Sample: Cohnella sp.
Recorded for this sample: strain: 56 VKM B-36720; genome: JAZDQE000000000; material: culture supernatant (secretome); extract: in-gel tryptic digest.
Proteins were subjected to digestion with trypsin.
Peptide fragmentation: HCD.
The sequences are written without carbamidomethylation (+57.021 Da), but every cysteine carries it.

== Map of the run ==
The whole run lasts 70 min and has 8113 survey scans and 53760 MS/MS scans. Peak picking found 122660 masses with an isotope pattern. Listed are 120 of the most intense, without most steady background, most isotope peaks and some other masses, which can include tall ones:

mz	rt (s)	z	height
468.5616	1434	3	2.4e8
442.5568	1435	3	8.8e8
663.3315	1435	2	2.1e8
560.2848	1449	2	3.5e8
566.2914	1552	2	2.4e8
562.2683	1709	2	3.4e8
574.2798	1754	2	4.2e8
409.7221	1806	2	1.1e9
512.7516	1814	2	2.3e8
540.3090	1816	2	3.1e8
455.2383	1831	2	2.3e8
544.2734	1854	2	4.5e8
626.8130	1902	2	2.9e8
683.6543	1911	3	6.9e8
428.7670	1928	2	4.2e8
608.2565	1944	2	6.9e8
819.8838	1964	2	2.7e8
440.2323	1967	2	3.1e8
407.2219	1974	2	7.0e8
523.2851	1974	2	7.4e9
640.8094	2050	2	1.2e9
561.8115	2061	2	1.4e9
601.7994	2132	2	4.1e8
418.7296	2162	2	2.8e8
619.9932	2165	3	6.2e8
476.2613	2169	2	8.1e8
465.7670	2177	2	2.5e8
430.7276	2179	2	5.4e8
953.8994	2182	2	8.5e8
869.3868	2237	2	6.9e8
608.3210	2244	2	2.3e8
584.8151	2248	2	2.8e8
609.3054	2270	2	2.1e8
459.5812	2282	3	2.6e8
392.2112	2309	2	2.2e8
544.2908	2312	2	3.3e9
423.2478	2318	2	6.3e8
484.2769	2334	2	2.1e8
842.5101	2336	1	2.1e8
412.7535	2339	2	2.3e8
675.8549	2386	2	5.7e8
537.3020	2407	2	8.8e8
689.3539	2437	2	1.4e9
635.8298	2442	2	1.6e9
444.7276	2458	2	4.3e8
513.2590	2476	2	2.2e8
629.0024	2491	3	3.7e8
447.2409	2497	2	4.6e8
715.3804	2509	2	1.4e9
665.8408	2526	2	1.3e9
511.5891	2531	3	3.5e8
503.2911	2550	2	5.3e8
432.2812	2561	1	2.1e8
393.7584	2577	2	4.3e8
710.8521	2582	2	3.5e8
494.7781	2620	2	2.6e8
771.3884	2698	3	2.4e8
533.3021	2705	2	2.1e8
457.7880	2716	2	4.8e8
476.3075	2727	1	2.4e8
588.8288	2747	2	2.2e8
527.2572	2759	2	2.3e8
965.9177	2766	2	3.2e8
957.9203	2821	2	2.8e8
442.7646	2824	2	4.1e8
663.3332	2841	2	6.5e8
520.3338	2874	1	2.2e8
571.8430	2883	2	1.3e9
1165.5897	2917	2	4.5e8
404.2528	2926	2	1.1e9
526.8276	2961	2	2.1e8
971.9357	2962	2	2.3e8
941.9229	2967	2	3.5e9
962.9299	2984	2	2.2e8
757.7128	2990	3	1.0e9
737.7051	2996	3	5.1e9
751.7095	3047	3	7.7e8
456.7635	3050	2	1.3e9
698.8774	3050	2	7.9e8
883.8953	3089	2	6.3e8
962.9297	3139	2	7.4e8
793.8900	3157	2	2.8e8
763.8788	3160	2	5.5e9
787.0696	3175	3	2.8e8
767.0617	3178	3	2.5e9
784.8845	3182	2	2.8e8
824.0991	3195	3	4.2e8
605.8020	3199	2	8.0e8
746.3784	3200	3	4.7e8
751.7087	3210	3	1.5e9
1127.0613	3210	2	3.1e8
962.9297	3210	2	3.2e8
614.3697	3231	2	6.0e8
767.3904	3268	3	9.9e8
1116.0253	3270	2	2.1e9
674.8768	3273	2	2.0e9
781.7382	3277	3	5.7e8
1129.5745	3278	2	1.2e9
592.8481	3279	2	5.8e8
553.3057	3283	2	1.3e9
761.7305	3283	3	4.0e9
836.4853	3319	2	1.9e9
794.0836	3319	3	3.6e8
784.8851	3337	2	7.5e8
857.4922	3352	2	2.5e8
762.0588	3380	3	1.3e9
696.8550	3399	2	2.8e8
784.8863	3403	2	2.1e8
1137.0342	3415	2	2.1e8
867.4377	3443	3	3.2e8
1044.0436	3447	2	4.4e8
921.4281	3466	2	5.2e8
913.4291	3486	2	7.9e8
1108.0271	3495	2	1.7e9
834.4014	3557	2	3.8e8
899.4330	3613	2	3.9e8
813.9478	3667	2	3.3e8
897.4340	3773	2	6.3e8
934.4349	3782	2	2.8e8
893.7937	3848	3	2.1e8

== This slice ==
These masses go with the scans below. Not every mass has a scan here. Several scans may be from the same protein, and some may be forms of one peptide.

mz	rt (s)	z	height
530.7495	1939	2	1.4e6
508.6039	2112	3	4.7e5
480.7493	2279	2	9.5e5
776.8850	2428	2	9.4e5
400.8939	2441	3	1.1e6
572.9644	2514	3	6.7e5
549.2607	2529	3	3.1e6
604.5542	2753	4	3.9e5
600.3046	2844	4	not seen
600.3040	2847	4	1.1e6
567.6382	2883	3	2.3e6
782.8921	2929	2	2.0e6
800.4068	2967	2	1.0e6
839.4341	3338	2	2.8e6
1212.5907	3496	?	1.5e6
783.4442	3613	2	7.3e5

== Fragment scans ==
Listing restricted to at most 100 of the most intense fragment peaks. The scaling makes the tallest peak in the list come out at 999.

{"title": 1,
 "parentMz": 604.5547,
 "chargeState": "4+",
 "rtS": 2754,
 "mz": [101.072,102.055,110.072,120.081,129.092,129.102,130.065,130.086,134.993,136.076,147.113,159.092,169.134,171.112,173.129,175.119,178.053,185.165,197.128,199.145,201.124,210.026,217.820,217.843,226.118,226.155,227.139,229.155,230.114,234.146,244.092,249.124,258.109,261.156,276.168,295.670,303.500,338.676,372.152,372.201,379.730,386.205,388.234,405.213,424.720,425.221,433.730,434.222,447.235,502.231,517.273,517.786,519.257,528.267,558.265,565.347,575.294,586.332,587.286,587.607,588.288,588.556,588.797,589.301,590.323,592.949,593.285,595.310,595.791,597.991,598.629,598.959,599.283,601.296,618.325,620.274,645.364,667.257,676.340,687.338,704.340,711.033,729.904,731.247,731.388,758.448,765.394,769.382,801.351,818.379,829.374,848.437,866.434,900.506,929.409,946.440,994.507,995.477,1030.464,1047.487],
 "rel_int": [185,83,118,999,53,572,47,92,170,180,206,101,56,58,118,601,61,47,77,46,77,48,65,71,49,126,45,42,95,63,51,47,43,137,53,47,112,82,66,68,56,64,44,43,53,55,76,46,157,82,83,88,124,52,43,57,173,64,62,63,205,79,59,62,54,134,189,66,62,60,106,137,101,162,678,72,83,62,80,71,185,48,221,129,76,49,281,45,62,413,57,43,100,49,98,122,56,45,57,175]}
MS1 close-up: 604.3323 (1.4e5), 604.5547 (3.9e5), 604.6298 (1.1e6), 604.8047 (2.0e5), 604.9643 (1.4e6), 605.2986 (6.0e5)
Fragment matches:
  120.081 F immonium
  175.119 y1
  729.904 y12^2+
  575.294 y9^2+
  731.247 b6
  110.072 H immonium
  517.786 y8^2+
  102.055 E immonium
  517.273 y4
  645.364 y5
  379.730 y6^2+
  758.448 y6
  388.234 y3
Leading candidate: HMGM(+15.99)EEPKPVIDFELKENVR with an M+1 precursor [0.45]; HM(+15.99)GMEEPKPVIDFELKENVR with an M+1 precursor [0.40]
Source protein: Transcription termination/antitermination protein NusG (nusG, A0ABT6TBY9, Cohnella hashimotonis)

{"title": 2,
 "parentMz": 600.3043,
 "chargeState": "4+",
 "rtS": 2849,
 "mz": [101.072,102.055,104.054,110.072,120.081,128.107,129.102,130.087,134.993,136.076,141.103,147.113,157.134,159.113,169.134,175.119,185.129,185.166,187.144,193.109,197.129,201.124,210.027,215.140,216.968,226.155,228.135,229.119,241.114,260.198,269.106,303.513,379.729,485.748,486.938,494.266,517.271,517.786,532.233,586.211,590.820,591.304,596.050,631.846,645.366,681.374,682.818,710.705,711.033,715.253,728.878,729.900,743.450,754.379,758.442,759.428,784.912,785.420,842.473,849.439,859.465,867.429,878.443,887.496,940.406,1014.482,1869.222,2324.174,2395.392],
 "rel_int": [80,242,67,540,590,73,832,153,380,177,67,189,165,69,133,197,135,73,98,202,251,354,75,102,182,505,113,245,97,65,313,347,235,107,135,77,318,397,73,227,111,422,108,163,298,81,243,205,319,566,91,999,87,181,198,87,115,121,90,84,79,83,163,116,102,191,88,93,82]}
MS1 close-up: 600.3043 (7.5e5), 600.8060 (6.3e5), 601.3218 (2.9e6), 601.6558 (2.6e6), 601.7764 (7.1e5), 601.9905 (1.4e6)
Fragment matches:
  729.900 y12^2+
  120.081 F immonium
  715.253 b6
  110.072 H immonium
  226.155 PK internal
  517.786 y8^2+
  201.124 ID-28 internal
  517.271 y4
  269.106 b2
  645.366 y5
  197.129 PV internal
  229.119 ID internal
  682.818 b12^2+
  102.055 E immonium
  379.729 y6^2+
  586.211 b5
  710.705 y18^3+
  758.442 y6
  175.119 y1
  754.379 y19^3+
  631.846 y10^2+
  486.938 y12^3+
  169.134 PV-28 internal
  887.496 y7
  596.050 precursor-17^4+
  940.406 b8
  241.114 a2
  842.473 y14^2+
  681.374 y11^2+
  104.054 M immonium
Leading candidate: HMGMEEPKPVIDFELKENVR [0.99]
Source protein: Transcription termination/antitermination protein NusG (nusG, A0ABT6TBY9, Cohnella hashimotonis)

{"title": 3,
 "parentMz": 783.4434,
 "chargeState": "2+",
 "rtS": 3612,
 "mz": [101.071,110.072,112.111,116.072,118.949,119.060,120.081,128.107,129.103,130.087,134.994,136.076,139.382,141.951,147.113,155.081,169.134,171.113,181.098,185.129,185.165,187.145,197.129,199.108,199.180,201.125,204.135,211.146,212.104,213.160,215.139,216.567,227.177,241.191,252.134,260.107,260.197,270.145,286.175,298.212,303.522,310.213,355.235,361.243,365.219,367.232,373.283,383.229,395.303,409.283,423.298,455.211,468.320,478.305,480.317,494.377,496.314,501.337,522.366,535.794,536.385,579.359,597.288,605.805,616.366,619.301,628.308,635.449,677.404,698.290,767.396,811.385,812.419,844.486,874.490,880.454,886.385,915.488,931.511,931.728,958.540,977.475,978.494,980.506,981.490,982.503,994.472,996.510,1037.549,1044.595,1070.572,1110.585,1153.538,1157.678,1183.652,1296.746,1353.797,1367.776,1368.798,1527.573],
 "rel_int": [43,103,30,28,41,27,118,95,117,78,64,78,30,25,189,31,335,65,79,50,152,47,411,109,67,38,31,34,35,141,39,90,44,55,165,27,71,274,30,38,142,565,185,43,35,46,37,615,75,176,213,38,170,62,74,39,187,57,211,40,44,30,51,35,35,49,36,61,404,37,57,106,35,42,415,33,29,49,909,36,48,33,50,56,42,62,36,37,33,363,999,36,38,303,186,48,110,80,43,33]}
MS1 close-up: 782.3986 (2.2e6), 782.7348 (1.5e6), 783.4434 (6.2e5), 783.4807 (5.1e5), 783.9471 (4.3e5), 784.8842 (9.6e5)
Fragment matches:
  1070.572 y9
  383.229 b4
  270.145 b3
  147.113 y1
  496.314 b5
  1183.652 y10
  355.235 a4
  468.320 a5
  252.134 b3-18
  129.103 y1-18
  199.108 b2
  1367.776 y12
  181.098 b2-18
  130.087 y1-17
  260.197 y2
  171.113 a2
  478.305 b5-18
  501.337 y4
  1296.746 y11
  101.071 Q immonium
  844.486 y7
  535.794 y9^2+
  455.211 PEEV internal
  298.212 ALL internal
  373.283 y3
  616.366 y5
  365.219 b4-18
  286.175 TAL internal
Leading candidate: PTALLPEEVDQILK [0.99]
Source protein: Transcription termination/antitermination protein NusG (nusG, A0ABT6TBY9, Cohnella hashimotonis)

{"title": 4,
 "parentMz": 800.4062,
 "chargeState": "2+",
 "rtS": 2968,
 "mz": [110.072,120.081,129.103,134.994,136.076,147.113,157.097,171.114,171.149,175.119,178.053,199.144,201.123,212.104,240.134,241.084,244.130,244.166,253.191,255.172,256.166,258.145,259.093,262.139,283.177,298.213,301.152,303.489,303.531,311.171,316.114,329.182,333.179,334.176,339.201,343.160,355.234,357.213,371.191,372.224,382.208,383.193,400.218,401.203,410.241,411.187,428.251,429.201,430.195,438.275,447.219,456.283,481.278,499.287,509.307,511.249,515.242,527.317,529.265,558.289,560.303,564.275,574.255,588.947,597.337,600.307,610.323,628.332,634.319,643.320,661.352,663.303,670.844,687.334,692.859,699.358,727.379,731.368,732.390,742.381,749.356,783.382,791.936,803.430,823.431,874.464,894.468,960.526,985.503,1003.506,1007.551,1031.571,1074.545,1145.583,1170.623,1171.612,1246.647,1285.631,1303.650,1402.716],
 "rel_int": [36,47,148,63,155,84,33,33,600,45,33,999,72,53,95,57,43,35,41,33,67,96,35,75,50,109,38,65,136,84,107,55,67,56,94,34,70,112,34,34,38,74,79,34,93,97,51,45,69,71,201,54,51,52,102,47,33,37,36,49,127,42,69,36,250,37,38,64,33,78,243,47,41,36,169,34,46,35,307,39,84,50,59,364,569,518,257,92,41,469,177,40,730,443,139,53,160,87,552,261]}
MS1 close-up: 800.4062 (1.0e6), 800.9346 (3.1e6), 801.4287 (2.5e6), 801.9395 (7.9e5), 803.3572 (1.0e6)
Fragment matches:
  823.431 y7
  894.468 y8
  597.337 y5
  1007.551 y9
  136.076 Y immonium
  1170.623 y10
  316.114 b3
  411.187 b4-18
  574.255 b5-18
  241.084 b2-18
  175.119 y1
  429.201 b4
  687.334 b6-18
  259.093 b2
  401.203 a4
Leading candidate: EEGLYLAPEPPVER with an M+1 precursor [0.99]
Source protein: HAD family hydrolase (KB449_07510, A0ABT6TDB0, Cohnella hashimotonis)

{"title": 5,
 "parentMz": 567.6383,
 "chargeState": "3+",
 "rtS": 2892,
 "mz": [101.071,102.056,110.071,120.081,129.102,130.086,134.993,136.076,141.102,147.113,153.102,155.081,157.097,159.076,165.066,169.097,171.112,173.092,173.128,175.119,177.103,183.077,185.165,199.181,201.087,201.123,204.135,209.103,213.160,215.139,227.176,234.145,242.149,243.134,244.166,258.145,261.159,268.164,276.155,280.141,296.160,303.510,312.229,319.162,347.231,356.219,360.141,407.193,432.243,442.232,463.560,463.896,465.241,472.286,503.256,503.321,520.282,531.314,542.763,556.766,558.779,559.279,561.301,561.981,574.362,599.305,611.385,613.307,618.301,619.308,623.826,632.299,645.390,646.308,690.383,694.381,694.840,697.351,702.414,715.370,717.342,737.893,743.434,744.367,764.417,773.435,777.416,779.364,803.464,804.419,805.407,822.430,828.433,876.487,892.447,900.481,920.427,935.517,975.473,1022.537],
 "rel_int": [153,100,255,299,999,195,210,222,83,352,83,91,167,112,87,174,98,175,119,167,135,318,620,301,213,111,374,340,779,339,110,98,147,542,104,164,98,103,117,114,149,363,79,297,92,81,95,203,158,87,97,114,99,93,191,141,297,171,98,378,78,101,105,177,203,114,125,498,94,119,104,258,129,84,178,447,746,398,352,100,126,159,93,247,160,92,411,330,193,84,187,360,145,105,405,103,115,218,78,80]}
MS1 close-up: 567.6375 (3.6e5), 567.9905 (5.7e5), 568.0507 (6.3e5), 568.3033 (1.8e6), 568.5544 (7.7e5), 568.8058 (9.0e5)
Fragment matches:
  129.102 y1-18
  213.160 b2
  694.840 y12^2+
  185.165 a2
  204.135 y2
  147.113 y1
  319.162 y3
  130.086 y1-17
  463.896 y12^3+ isotope
  561.301 y5
  102.056 E immonium
  463.560 y12^3+
  646.308 y11^2+
  312.229 b3
Leading candidate: VLVPMEEELVNKDGK with an M+1 precursor [0.70]; VLVPMEEEIVNKDGK with an M+1 precursor [0.30]
Source protein: Transcription termination/antitermination protein NusG (nusG, A0ABT6TBY9, Cohnella hashimotonis)

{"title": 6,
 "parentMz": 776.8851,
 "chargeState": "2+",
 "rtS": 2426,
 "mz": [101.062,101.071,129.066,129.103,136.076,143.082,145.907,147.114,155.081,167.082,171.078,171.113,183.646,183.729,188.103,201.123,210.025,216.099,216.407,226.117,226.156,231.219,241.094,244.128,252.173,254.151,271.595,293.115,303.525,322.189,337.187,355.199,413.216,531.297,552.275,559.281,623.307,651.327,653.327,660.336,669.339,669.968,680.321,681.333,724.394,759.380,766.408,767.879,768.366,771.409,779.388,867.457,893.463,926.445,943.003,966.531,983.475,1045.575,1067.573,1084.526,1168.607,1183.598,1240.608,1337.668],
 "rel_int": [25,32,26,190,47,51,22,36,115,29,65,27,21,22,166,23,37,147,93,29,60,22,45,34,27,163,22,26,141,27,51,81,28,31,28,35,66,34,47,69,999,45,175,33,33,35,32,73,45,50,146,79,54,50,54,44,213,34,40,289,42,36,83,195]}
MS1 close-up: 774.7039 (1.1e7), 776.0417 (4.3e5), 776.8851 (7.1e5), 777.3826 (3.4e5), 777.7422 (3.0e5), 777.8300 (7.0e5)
Fragment matches:
  669.339 y15^2+
  1084.526 y12
  983.475 y11
  1337.668 y15
  129.103 y1-18
  680.321 y8
  188.103 a2
  254.151 PGV internal
  216.099 b2
  779.388 y9
  155.081 PG internal
  1240.608 y14
  355.199 TPGV internal
  767.879 precursor-18^2+
  660.336 y15-18^2+
  623.307 y7
  926.445 y10
  768.366 precursor-17^2+
  1183.598 y13
  147.114 y1
  244.128 VGS internal
  226.117 VGS-18 internal
  552.275 b6-18
  201.123 VT internal
Leading candidate: NTPGVTGFVGSTGSGSK [0.99]
Source protein: Transcription termination/antitermination protein NusG (nusG, A0ABT6TBY9, Cohnella hashimotonis)

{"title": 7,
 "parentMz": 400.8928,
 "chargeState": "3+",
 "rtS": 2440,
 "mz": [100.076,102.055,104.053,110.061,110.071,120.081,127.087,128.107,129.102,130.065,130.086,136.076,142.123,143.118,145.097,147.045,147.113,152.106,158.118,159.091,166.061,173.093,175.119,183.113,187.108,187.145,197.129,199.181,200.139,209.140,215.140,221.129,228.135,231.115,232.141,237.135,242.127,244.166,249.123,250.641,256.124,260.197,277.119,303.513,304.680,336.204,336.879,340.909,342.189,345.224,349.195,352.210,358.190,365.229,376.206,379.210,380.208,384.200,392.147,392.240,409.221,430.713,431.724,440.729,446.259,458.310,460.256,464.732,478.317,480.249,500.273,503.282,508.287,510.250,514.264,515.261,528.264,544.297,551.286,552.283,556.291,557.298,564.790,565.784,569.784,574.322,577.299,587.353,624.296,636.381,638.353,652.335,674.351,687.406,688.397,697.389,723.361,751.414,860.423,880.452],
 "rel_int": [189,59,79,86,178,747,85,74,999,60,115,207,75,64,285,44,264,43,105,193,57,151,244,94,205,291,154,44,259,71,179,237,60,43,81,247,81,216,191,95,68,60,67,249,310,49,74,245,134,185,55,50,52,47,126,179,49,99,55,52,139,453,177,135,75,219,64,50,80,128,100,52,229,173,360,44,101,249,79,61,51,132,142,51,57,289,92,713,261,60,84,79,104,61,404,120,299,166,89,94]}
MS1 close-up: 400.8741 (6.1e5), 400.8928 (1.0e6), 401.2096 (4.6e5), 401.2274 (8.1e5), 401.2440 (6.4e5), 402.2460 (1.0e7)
Fragment matches:
  120.081 F immonium
  430.713 y7^2+
  723.361 y6
  624.296 y5
  544.297 y9^2+
  175.119 y1
  379.210 y3
  110.071 H immonium
  510.250 y4
  480.249 y8^2+
  860.423 y7
  232.141 y2
  478.317 b4
  104.053 M immonium
  336.204 VHV internal
  365.229 KVH internal
Leading candidate: LKVHVNMFGR [0.99]
Source protein: Transcription termination/antitermination protein NusG (nusG, A0ABT6TBY9, Cohnella hashimotonis)

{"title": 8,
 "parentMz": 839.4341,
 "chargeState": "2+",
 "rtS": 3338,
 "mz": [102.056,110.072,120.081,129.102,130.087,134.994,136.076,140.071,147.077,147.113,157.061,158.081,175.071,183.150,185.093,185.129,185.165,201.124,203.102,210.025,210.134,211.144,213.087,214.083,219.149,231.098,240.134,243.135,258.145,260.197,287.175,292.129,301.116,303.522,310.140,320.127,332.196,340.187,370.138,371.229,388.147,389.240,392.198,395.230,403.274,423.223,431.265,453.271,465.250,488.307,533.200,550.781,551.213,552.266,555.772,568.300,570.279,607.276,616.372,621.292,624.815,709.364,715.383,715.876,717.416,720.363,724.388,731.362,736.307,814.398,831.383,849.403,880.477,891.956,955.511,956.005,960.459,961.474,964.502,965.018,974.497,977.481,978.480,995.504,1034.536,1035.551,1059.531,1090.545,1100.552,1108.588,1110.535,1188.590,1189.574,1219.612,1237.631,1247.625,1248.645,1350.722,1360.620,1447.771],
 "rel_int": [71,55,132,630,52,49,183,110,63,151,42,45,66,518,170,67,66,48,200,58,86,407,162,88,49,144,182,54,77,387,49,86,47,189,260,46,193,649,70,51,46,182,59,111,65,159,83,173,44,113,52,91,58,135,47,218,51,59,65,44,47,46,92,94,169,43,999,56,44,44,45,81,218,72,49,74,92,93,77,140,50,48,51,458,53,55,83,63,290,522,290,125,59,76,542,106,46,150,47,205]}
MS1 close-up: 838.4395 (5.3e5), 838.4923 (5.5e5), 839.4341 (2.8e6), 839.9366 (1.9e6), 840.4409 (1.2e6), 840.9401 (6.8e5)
Fragment matches:
  724.388 y12^2+
  340.187 PLE internal
  1237.631 y10
  1108.588 y9
  183.150 PL-28 internal
  995.504 y8
  211.144 PL internal
  260.197 y2
  310.140 b3-18
  880.477 y7
  568.300 PLELD internal
  1447.771 y12
  203.102 a2
  136.076 Y immonium
  389.240 y3
  240.134 EK-18 internal
  453.271 PLEL internal
  717.416 y6
  213.087 b2-18
  423.223 b4-18
  1350.722 y11
  231.098 b2
  552.266 b5-18
  488.307 y4
  715.876 y12-17^2+
  715.383 y12-18^2+
  258.145 EK internal
  1219.612 y10-18
  102.056 a1
  616.372 y5
  731.362 PLELDY internal
  243.135 LE internal
  978.480 y8-17
  570.279 b5
  371.229 y3-18
Leading candidate: ETPLELDYTQVEKI [0.99]
Source protein: Transcription termination/antitermination protein NusG (nusG, A0ABT6TBY9, Cohnella hashimotonis)

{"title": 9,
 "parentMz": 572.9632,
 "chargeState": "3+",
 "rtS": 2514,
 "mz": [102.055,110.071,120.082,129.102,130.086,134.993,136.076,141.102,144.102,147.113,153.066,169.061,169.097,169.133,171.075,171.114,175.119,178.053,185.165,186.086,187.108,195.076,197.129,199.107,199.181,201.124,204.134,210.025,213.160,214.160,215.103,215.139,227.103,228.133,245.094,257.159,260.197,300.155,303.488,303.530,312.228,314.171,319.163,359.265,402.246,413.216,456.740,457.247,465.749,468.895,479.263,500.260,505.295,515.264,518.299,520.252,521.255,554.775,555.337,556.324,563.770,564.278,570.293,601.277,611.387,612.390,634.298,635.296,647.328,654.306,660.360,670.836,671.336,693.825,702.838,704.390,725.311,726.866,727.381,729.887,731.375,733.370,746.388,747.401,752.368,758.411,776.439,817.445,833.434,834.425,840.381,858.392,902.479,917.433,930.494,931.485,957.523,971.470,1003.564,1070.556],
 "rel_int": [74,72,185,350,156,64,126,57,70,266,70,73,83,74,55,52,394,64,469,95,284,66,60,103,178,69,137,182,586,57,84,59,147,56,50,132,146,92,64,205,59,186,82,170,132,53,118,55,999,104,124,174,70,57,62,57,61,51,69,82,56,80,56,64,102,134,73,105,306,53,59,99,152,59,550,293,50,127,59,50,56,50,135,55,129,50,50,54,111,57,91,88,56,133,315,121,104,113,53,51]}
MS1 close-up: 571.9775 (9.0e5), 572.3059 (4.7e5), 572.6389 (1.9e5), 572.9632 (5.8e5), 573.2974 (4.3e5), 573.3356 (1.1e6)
Fragment matches:
  213.160 b2
  702.838 y12^2+
  185.165 a2
  129.102 y1-18
  187.108 y2-17
  147.113 y1
  130.086 y1-17
  671.336 y12-64^2+ isotope
  204.134 y2
  752.368 y13^2+
  468.895 y12^3+
  670.836 y12-64^2+
  319.163 y3
  556.324 b5
  102.055 E immonium
  312.228 b3
  693.825 y12-18^2+
  660.360 y6
  214.160 b2 isotope
  902.479 y8
  457.247 LVPM(+15.99) internal
  654.306 y11^2+
Leading candidate: VLVPM(+15.99)EEELVNKDGK with an M+1 precursor [0.60]; VLVPM(+15.99)EEEIVNKDGK with an M+1 precursor [0.25]
Source protein: Transcription termination/antitermination protein NusG (nusG, A0ABT6TBY9, Cohnella hashimotonis)

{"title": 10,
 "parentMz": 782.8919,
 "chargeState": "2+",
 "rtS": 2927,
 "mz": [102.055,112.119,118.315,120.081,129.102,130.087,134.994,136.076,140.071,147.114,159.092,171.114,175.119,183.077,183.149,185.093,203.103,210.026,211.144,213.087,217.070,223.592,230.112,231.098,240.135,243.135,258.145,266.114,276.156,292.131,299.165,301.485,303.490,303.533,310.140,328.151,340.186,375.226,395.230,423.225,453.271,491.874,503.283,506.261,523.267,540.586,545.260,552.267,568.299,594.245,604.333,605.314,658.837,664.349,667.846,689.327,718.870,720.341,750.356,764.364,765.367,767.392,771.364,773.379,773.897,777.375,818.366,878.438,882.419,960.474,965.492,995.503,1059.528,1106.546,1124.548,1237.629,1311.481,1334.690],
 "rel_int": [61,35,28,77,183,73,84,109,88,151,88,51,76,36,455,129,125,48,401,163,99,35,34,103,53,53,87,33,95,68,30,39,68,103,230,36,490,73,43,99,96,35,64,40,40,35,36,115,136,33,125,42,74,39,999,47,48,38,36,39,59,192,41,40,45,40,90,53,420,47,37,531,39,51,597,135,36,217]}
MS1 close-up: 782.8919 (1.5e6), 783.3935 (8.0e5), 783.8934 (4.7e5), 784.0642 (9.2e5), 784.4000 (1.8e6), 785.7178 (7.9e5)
Against scan 8, this peptide measures about 113.08 Da lighter. Shared peaks include scan 8's b2. Moved by the same mass: that scan's y2 to 147.114 (y1 here), y3 to 276.156 (y2 here), y4 to 375.226 (y3 here), y5 to 503.283 (y4 here), y6 to 604.333 (y5 here).
Fragment matches:
  667.846 y11^2+
  1124.548 y9
  995.503 y8
  340.186 PLE internal
  183.149 PL-28 internal
  882.419 y7
  211.144 PL internal
  310.140 b3-18
  1334.690 y11
  767.392 y6
  129.102 y1-18
  213.087 b2-18
  147.114 y1
  568.299 PLELD internal
  1237.629 y10
  203.103 a2
  604.333 y5
  552.267 b5-18
  136.076 Y immonium
  231.098 b2
  423.225 b4-18
  453.271 PLEL internal
  276.156 y2
  258.145 y2-18
  658.837 y11-18^2+
  375.226 y3
  130.087 y1-17
  503.283 y4
  102.055 a1
  243.135 LE internal
  1106.546 y9-18
  773.897 precursor-18^2+
  328.151 b3
  750.356 y6-17
  230.112 TQ internal
Leading candidate: ETPLELDYTQVEK [0.99]
Source protein: Transcription termination/antitermination protein NusG (nusG, A0ABT6TBY9, Cohnella hashimotonis)

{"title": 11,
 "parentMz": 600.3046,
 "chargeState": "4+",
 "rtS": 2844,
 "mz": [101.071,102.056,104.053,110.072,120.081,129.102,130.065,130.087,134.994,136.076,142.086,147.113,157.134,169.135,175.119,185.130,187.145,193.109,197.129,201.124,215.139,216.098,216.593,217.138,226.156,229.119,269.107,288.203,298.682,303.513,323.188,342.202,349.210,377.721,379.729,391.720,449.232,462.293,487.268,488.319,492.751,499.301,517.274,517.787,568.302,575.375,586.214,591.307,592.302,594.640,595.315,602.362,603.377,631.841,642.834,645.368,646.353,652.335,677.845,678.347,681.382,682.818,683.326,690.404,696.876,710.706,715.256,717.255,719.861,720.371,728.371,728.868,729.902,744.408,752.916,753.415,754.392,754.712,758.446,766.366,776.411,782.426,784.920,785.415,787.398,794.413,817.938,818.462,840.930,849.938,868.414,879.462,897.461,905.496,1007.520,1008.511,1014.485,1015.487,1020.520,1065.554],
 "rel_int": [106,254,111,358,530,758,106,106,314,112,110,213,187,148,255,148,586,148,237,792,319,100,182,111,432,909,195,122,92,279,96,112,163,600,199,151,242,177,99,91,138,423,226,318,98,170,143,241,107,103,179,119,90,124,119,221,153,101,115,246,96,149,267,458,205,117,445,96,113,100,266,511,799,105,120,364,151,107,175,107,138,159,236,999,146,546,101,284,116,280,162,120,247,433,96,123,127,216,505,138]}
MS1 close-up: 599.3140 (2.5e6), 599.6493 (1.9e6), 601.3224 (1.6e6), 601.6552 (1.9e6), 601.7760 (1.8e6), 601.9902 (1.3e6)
The same precursor as scan 2 and at about the same time. The peaks in common include that scan's y6, y6^2+, y8^2+, y10^2+, y11^2+, y12^2+, y18^3+ and y19^3+.
Fragment matches:
  729.902 y12^2+
  120.081 F immonium
  715.256 b6
  110.072 H immonium
  517.787 y8^2+
  175.119 y1
  102.056 E immonium
  517.274 y4
  645.368 y5
  379.729 y6^2+
  269.107 b2
  758.446 y6
  868.414 b15-18^2+
  754.392 y19^3+
  682.818 b12^2+
  586.214 b5
  1065.554 y18^2+
  631.841 y10^2+
  710.706 y18^3+
  104.053 M immonium
  323.188 y5^2+
  681.382 y11^2+
Leading candidate: HMGMEEPKPVIDFELKENVR [0.99]
Source protein: Transcription termination/antitermination protein NusG (nusG, A0ABT6TBY9, Cohnella hashimotonis)

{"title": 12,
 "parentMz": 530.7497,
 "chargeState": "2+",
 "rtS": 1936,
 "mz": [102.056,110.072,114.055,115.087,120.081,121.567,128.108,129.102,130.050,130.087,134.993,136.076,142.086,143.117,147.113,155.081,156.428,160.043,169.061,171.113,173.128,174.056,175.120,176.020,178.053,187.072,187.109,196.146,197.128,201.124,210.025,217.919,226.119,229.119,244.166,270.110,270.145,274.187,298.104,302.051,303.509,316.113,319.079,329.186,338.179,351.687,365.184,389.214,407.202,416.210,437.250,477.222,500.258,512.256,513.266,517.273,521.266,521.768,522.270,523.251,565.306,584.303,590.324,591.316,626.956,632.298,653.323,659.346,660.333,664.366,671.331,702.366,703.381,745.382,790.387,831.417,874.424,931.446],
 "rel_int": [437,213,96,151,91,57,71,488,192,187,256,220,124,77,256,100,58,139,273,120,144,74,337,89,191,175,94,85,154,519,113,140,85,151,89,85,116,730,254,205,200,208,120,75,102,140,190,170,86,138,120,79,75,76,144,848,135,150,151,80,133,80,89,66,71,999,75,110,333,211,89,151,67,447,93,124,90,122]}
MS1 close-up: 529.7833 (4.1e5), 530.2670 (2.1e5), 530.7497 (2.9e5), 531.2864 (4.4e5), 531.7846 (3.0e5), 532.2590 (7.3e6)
Fragment matches:
  632.298 y6
  517.273 y5
  274.187 y2
  745.382 y7
  102.056 a1
  175.120 y1
  169.061 b2-18
  298.104 b3-18
  316.113 b3
  187.072 b2
  389.214 y3
  931.446 y9
  874.424 y8
Leading candidate: EGELDGADVR [0.99]
Source protein: HAD family hydrolase (KB449_07510, A0ABT6TDB0, Cohnella hashimotonis)

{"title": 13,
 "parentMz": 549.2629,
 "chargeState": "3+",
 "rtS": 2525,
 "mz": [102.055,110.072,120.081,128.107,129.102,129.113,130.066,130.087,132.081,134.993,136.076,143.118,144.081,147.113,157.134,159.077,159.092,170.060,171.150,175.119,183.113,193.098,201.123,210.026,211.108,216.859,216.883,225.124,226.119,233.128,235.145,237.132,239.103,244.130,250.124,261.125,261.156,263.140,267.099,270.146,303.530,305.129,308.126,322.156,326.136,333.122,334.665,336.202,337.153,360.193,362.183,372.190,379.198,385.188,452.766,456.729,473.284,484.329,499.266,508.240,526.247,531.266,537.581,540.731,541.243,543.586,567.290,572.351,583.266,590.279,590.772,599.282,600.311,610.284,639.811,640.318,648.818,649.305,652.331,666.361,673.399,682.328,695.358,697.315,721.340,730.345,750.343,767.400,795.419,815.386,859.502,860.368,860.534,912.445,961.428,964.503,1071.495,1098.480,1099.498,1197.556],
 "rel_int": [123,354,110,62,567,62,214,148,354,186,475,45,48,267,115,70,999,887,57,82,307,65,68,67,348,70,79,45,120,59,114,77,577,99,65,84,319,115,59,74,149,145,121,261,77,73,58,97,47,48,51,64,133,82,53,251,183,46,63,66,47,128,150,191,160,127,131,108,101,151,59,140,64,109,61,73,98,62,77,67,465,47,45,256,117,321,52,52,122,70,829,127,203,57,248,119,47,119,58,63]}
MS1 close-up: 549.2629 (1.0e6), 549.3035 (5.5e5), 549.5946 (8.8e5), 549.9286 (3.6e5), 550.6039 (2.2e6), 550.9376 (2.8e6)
Fragment matches:
  159.092 W immonium
  129.102 y1-18
  136.076 Y immonium
  110.072 H immonium
  730.345 y12^2+
  261.156 y2
  147.113 y1
  322.156 a2
  697.315 y6
  961.428 y8
  590.279 y10-18^2+
  130.087 y1-17
  599.282 y10^2+
  543.586 precursor-17^3+
  102.055 E immonium
  308.126 YSG internal
  1098.480 y9
  721.340 y12-18^2+
  610.284 y5
  244.130 y2-17
  648.818 y11^2+
  336.202 VVH internal
  640.318 y11-18^2+ isotope
  372.190 y3-18
  499.266 YVVH internal
  1197.556 y10
  639.811 y11-18^2+
  590.772 y10-17^2+
  750.343 b12^2+
Leading candidate: WYVVHTYSGYENK [0.99]
Source protein: Transcription termination/antitermination protein NusG (nusG, A0ABT6TBY9, Cohnella hashimotonis)

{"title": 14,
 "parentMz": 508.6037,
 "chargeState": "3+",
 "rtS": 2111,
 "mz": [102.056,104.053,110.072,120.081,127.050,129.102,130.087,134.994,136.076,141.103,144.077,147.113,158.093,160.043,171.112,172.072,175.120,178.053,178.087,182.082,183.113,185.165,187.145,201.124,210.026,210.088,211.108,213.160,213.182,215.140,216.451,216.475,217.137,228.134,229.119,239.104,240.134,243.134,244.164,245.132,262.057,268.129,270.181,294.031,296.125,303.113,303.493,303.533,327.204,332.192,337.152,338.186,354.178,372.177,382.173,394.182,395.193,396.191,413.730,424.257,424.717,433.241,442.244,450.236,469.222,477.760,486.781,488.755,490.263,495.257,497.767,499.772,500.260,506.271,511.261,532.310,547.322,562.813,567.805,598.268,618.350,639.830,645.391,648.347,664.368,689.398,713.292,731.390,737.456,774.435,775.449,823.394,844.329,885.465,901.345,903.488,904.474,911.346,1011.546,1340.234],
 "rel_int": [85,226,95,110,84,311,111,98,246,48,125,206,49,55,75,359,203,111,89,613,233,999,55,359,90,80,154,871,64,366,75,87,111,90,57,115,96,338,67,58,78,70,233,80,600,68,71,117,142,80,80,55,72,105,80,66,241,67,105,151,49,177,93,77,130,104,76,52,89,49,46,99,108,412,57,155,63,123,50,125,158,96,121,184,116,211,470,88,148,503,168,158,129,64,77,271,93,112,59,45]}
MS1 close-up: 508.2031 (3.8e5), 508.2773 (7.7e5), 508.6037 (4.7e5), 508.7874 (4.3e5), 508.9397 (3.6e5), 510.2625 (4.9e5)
Fragment matches:
  506.271 y11^2+
  201.124 a2
  689.398 y7
  175.120 y1
  648.347 y14^2+
  433.241 y9-18^2+
  211.108 b2-18
  562.813 y12^2+
  413.730 y8^2+
  477.760 y10^2+
  639.830 y14-17^2+
  110.072 H immonium
  442.244 y9^2+
  102.056 a1
  382.173 b4-18
  268.129 b3-18
  547.322 y5
  1011.546 y11
  229.119 b2
  495.257 b5-18
  158.093 y1-17
Leading candidate: EVGNIGAGHAATALSR [0.99]
Source protein: Chemotaxis protein CheC (KB449_14570, A0ABT6TH79, Cohnella hashimotonis)

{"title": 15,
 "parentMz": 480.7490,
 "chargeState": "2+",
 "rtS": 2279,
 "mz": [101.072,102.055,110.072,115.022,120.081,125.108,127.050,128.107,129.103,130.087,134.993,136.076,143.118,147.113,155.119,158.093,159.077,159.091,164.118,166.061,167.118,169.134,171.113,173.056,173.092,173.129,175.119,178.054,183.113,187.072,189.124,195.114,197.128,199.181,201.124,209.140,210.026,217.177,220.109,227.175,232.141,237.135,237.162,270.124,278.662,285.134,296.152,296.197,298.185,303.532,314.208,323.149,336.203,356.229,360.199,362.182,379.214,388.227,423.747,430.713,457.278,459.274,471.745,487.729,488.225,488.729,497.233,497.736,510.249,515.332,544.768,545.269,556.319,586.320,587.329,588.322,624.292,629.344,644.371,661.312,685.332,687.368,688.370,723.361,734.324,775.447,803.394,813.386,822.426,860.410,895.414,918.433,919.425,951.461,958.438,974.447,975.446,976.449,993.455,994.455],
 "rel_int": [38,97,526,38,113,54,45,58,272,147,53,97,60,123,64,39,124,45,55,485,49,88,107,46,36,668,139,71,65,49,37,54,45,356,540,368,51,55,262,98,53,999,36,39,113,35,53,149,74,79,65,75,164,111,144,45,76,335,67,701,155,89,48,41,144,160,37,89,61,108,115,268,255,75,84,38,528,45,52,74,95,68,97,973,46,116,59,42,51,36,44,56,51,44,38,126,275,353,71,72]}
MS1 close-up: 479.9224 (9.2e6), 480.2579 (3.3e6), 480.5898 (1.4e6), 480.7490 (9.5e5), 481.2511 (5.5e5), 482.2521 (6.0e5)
Fragment matches:
  237.135 b2
  723.361 y6
  430.713 y7^2+
  624.292 y5
  110.072 H immonium
  209.140 a2
  336.203 b3
  175.119 y1
  120.081 F immonium
  510.249 y4
  232.141 y2
  362.182 y6^2+
  158.093 y1-17
Leading candidate: VHVNMFGR with an M+1 precursor [0.99]
Source protein: Transcription termination/antitermination protein NusG (nusG, A0ABT6TBY9, Cohnella hashimotonis)

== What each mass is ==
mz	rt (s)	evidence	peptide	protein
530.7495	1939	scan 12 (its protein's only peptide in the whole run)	EGELDGADVR	HAD family hydrolase (A0ABT6TDB0) (rests on one peptide)
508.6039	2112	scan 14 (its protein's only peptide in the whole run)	EVGNIGAGHAATALSR	Chemotaxis protein CheC (A0ABT6TH79) (rests on one peptide)
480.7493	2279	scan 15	VHVNMFGR with an M+1 precursor	nusG
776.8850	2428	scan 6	NTPGVTGFVGSTGSGSK	nusG
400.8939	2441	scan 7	LKVHVNMFGR	nusG
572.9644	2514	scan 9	VLVPM(+15.99)EEELVNKDGK with an M+1 precursor (I or L uncertain)	nusG
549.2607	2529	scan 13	WYVVHTYSGYENK	nusG
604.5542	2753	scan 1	HMGM(+15.99)EEPKPVIDFELKENVR with an M+1 precursor (site uncertain)	nusG
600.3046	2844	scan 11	HMGMEEPKPVIDFELKENVR	nusG
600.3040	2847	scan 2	HMGMEEPKPVIDFELKENVR	nusG
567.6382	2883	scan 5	VLVPMEEELVNKDGK with an M+1 precursor (I or L uncertain)	nusG
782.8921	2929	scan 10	ETPLELDYTQVEK	nusG
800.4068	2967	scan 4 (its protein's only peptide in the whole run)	EEGLYLAPEPPVER with an M+1 precursor	HAD family hydrolase (A0ABT6TDB0) (rests on one peptide)
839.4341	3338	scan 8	ETPLELDYTQVEKI	nusG
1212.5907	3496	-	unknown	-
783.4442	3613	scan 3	PTALLPEEVDQILK	nusG

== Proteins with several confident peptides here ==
- Scans 1, 2, 3, 5, 6, 7, 8, 9, 10, 11, 13 and 15: 9 peptides of Transcription termination/antitermination protein NusG (nusG, A0ABT6TBY9, Cohnella hashimotonis). These scans cover residues 5-17, 38-52, 81-131 and 154-177 of its 177 residues.
- Scans 4 and 12: 2 peptides of HAD family hydrolase (KB449_07510, A0ABT6TDB0, Cohnella hashimotonis). These scans cover residues 38-51 and 201-210 of its 226 residues.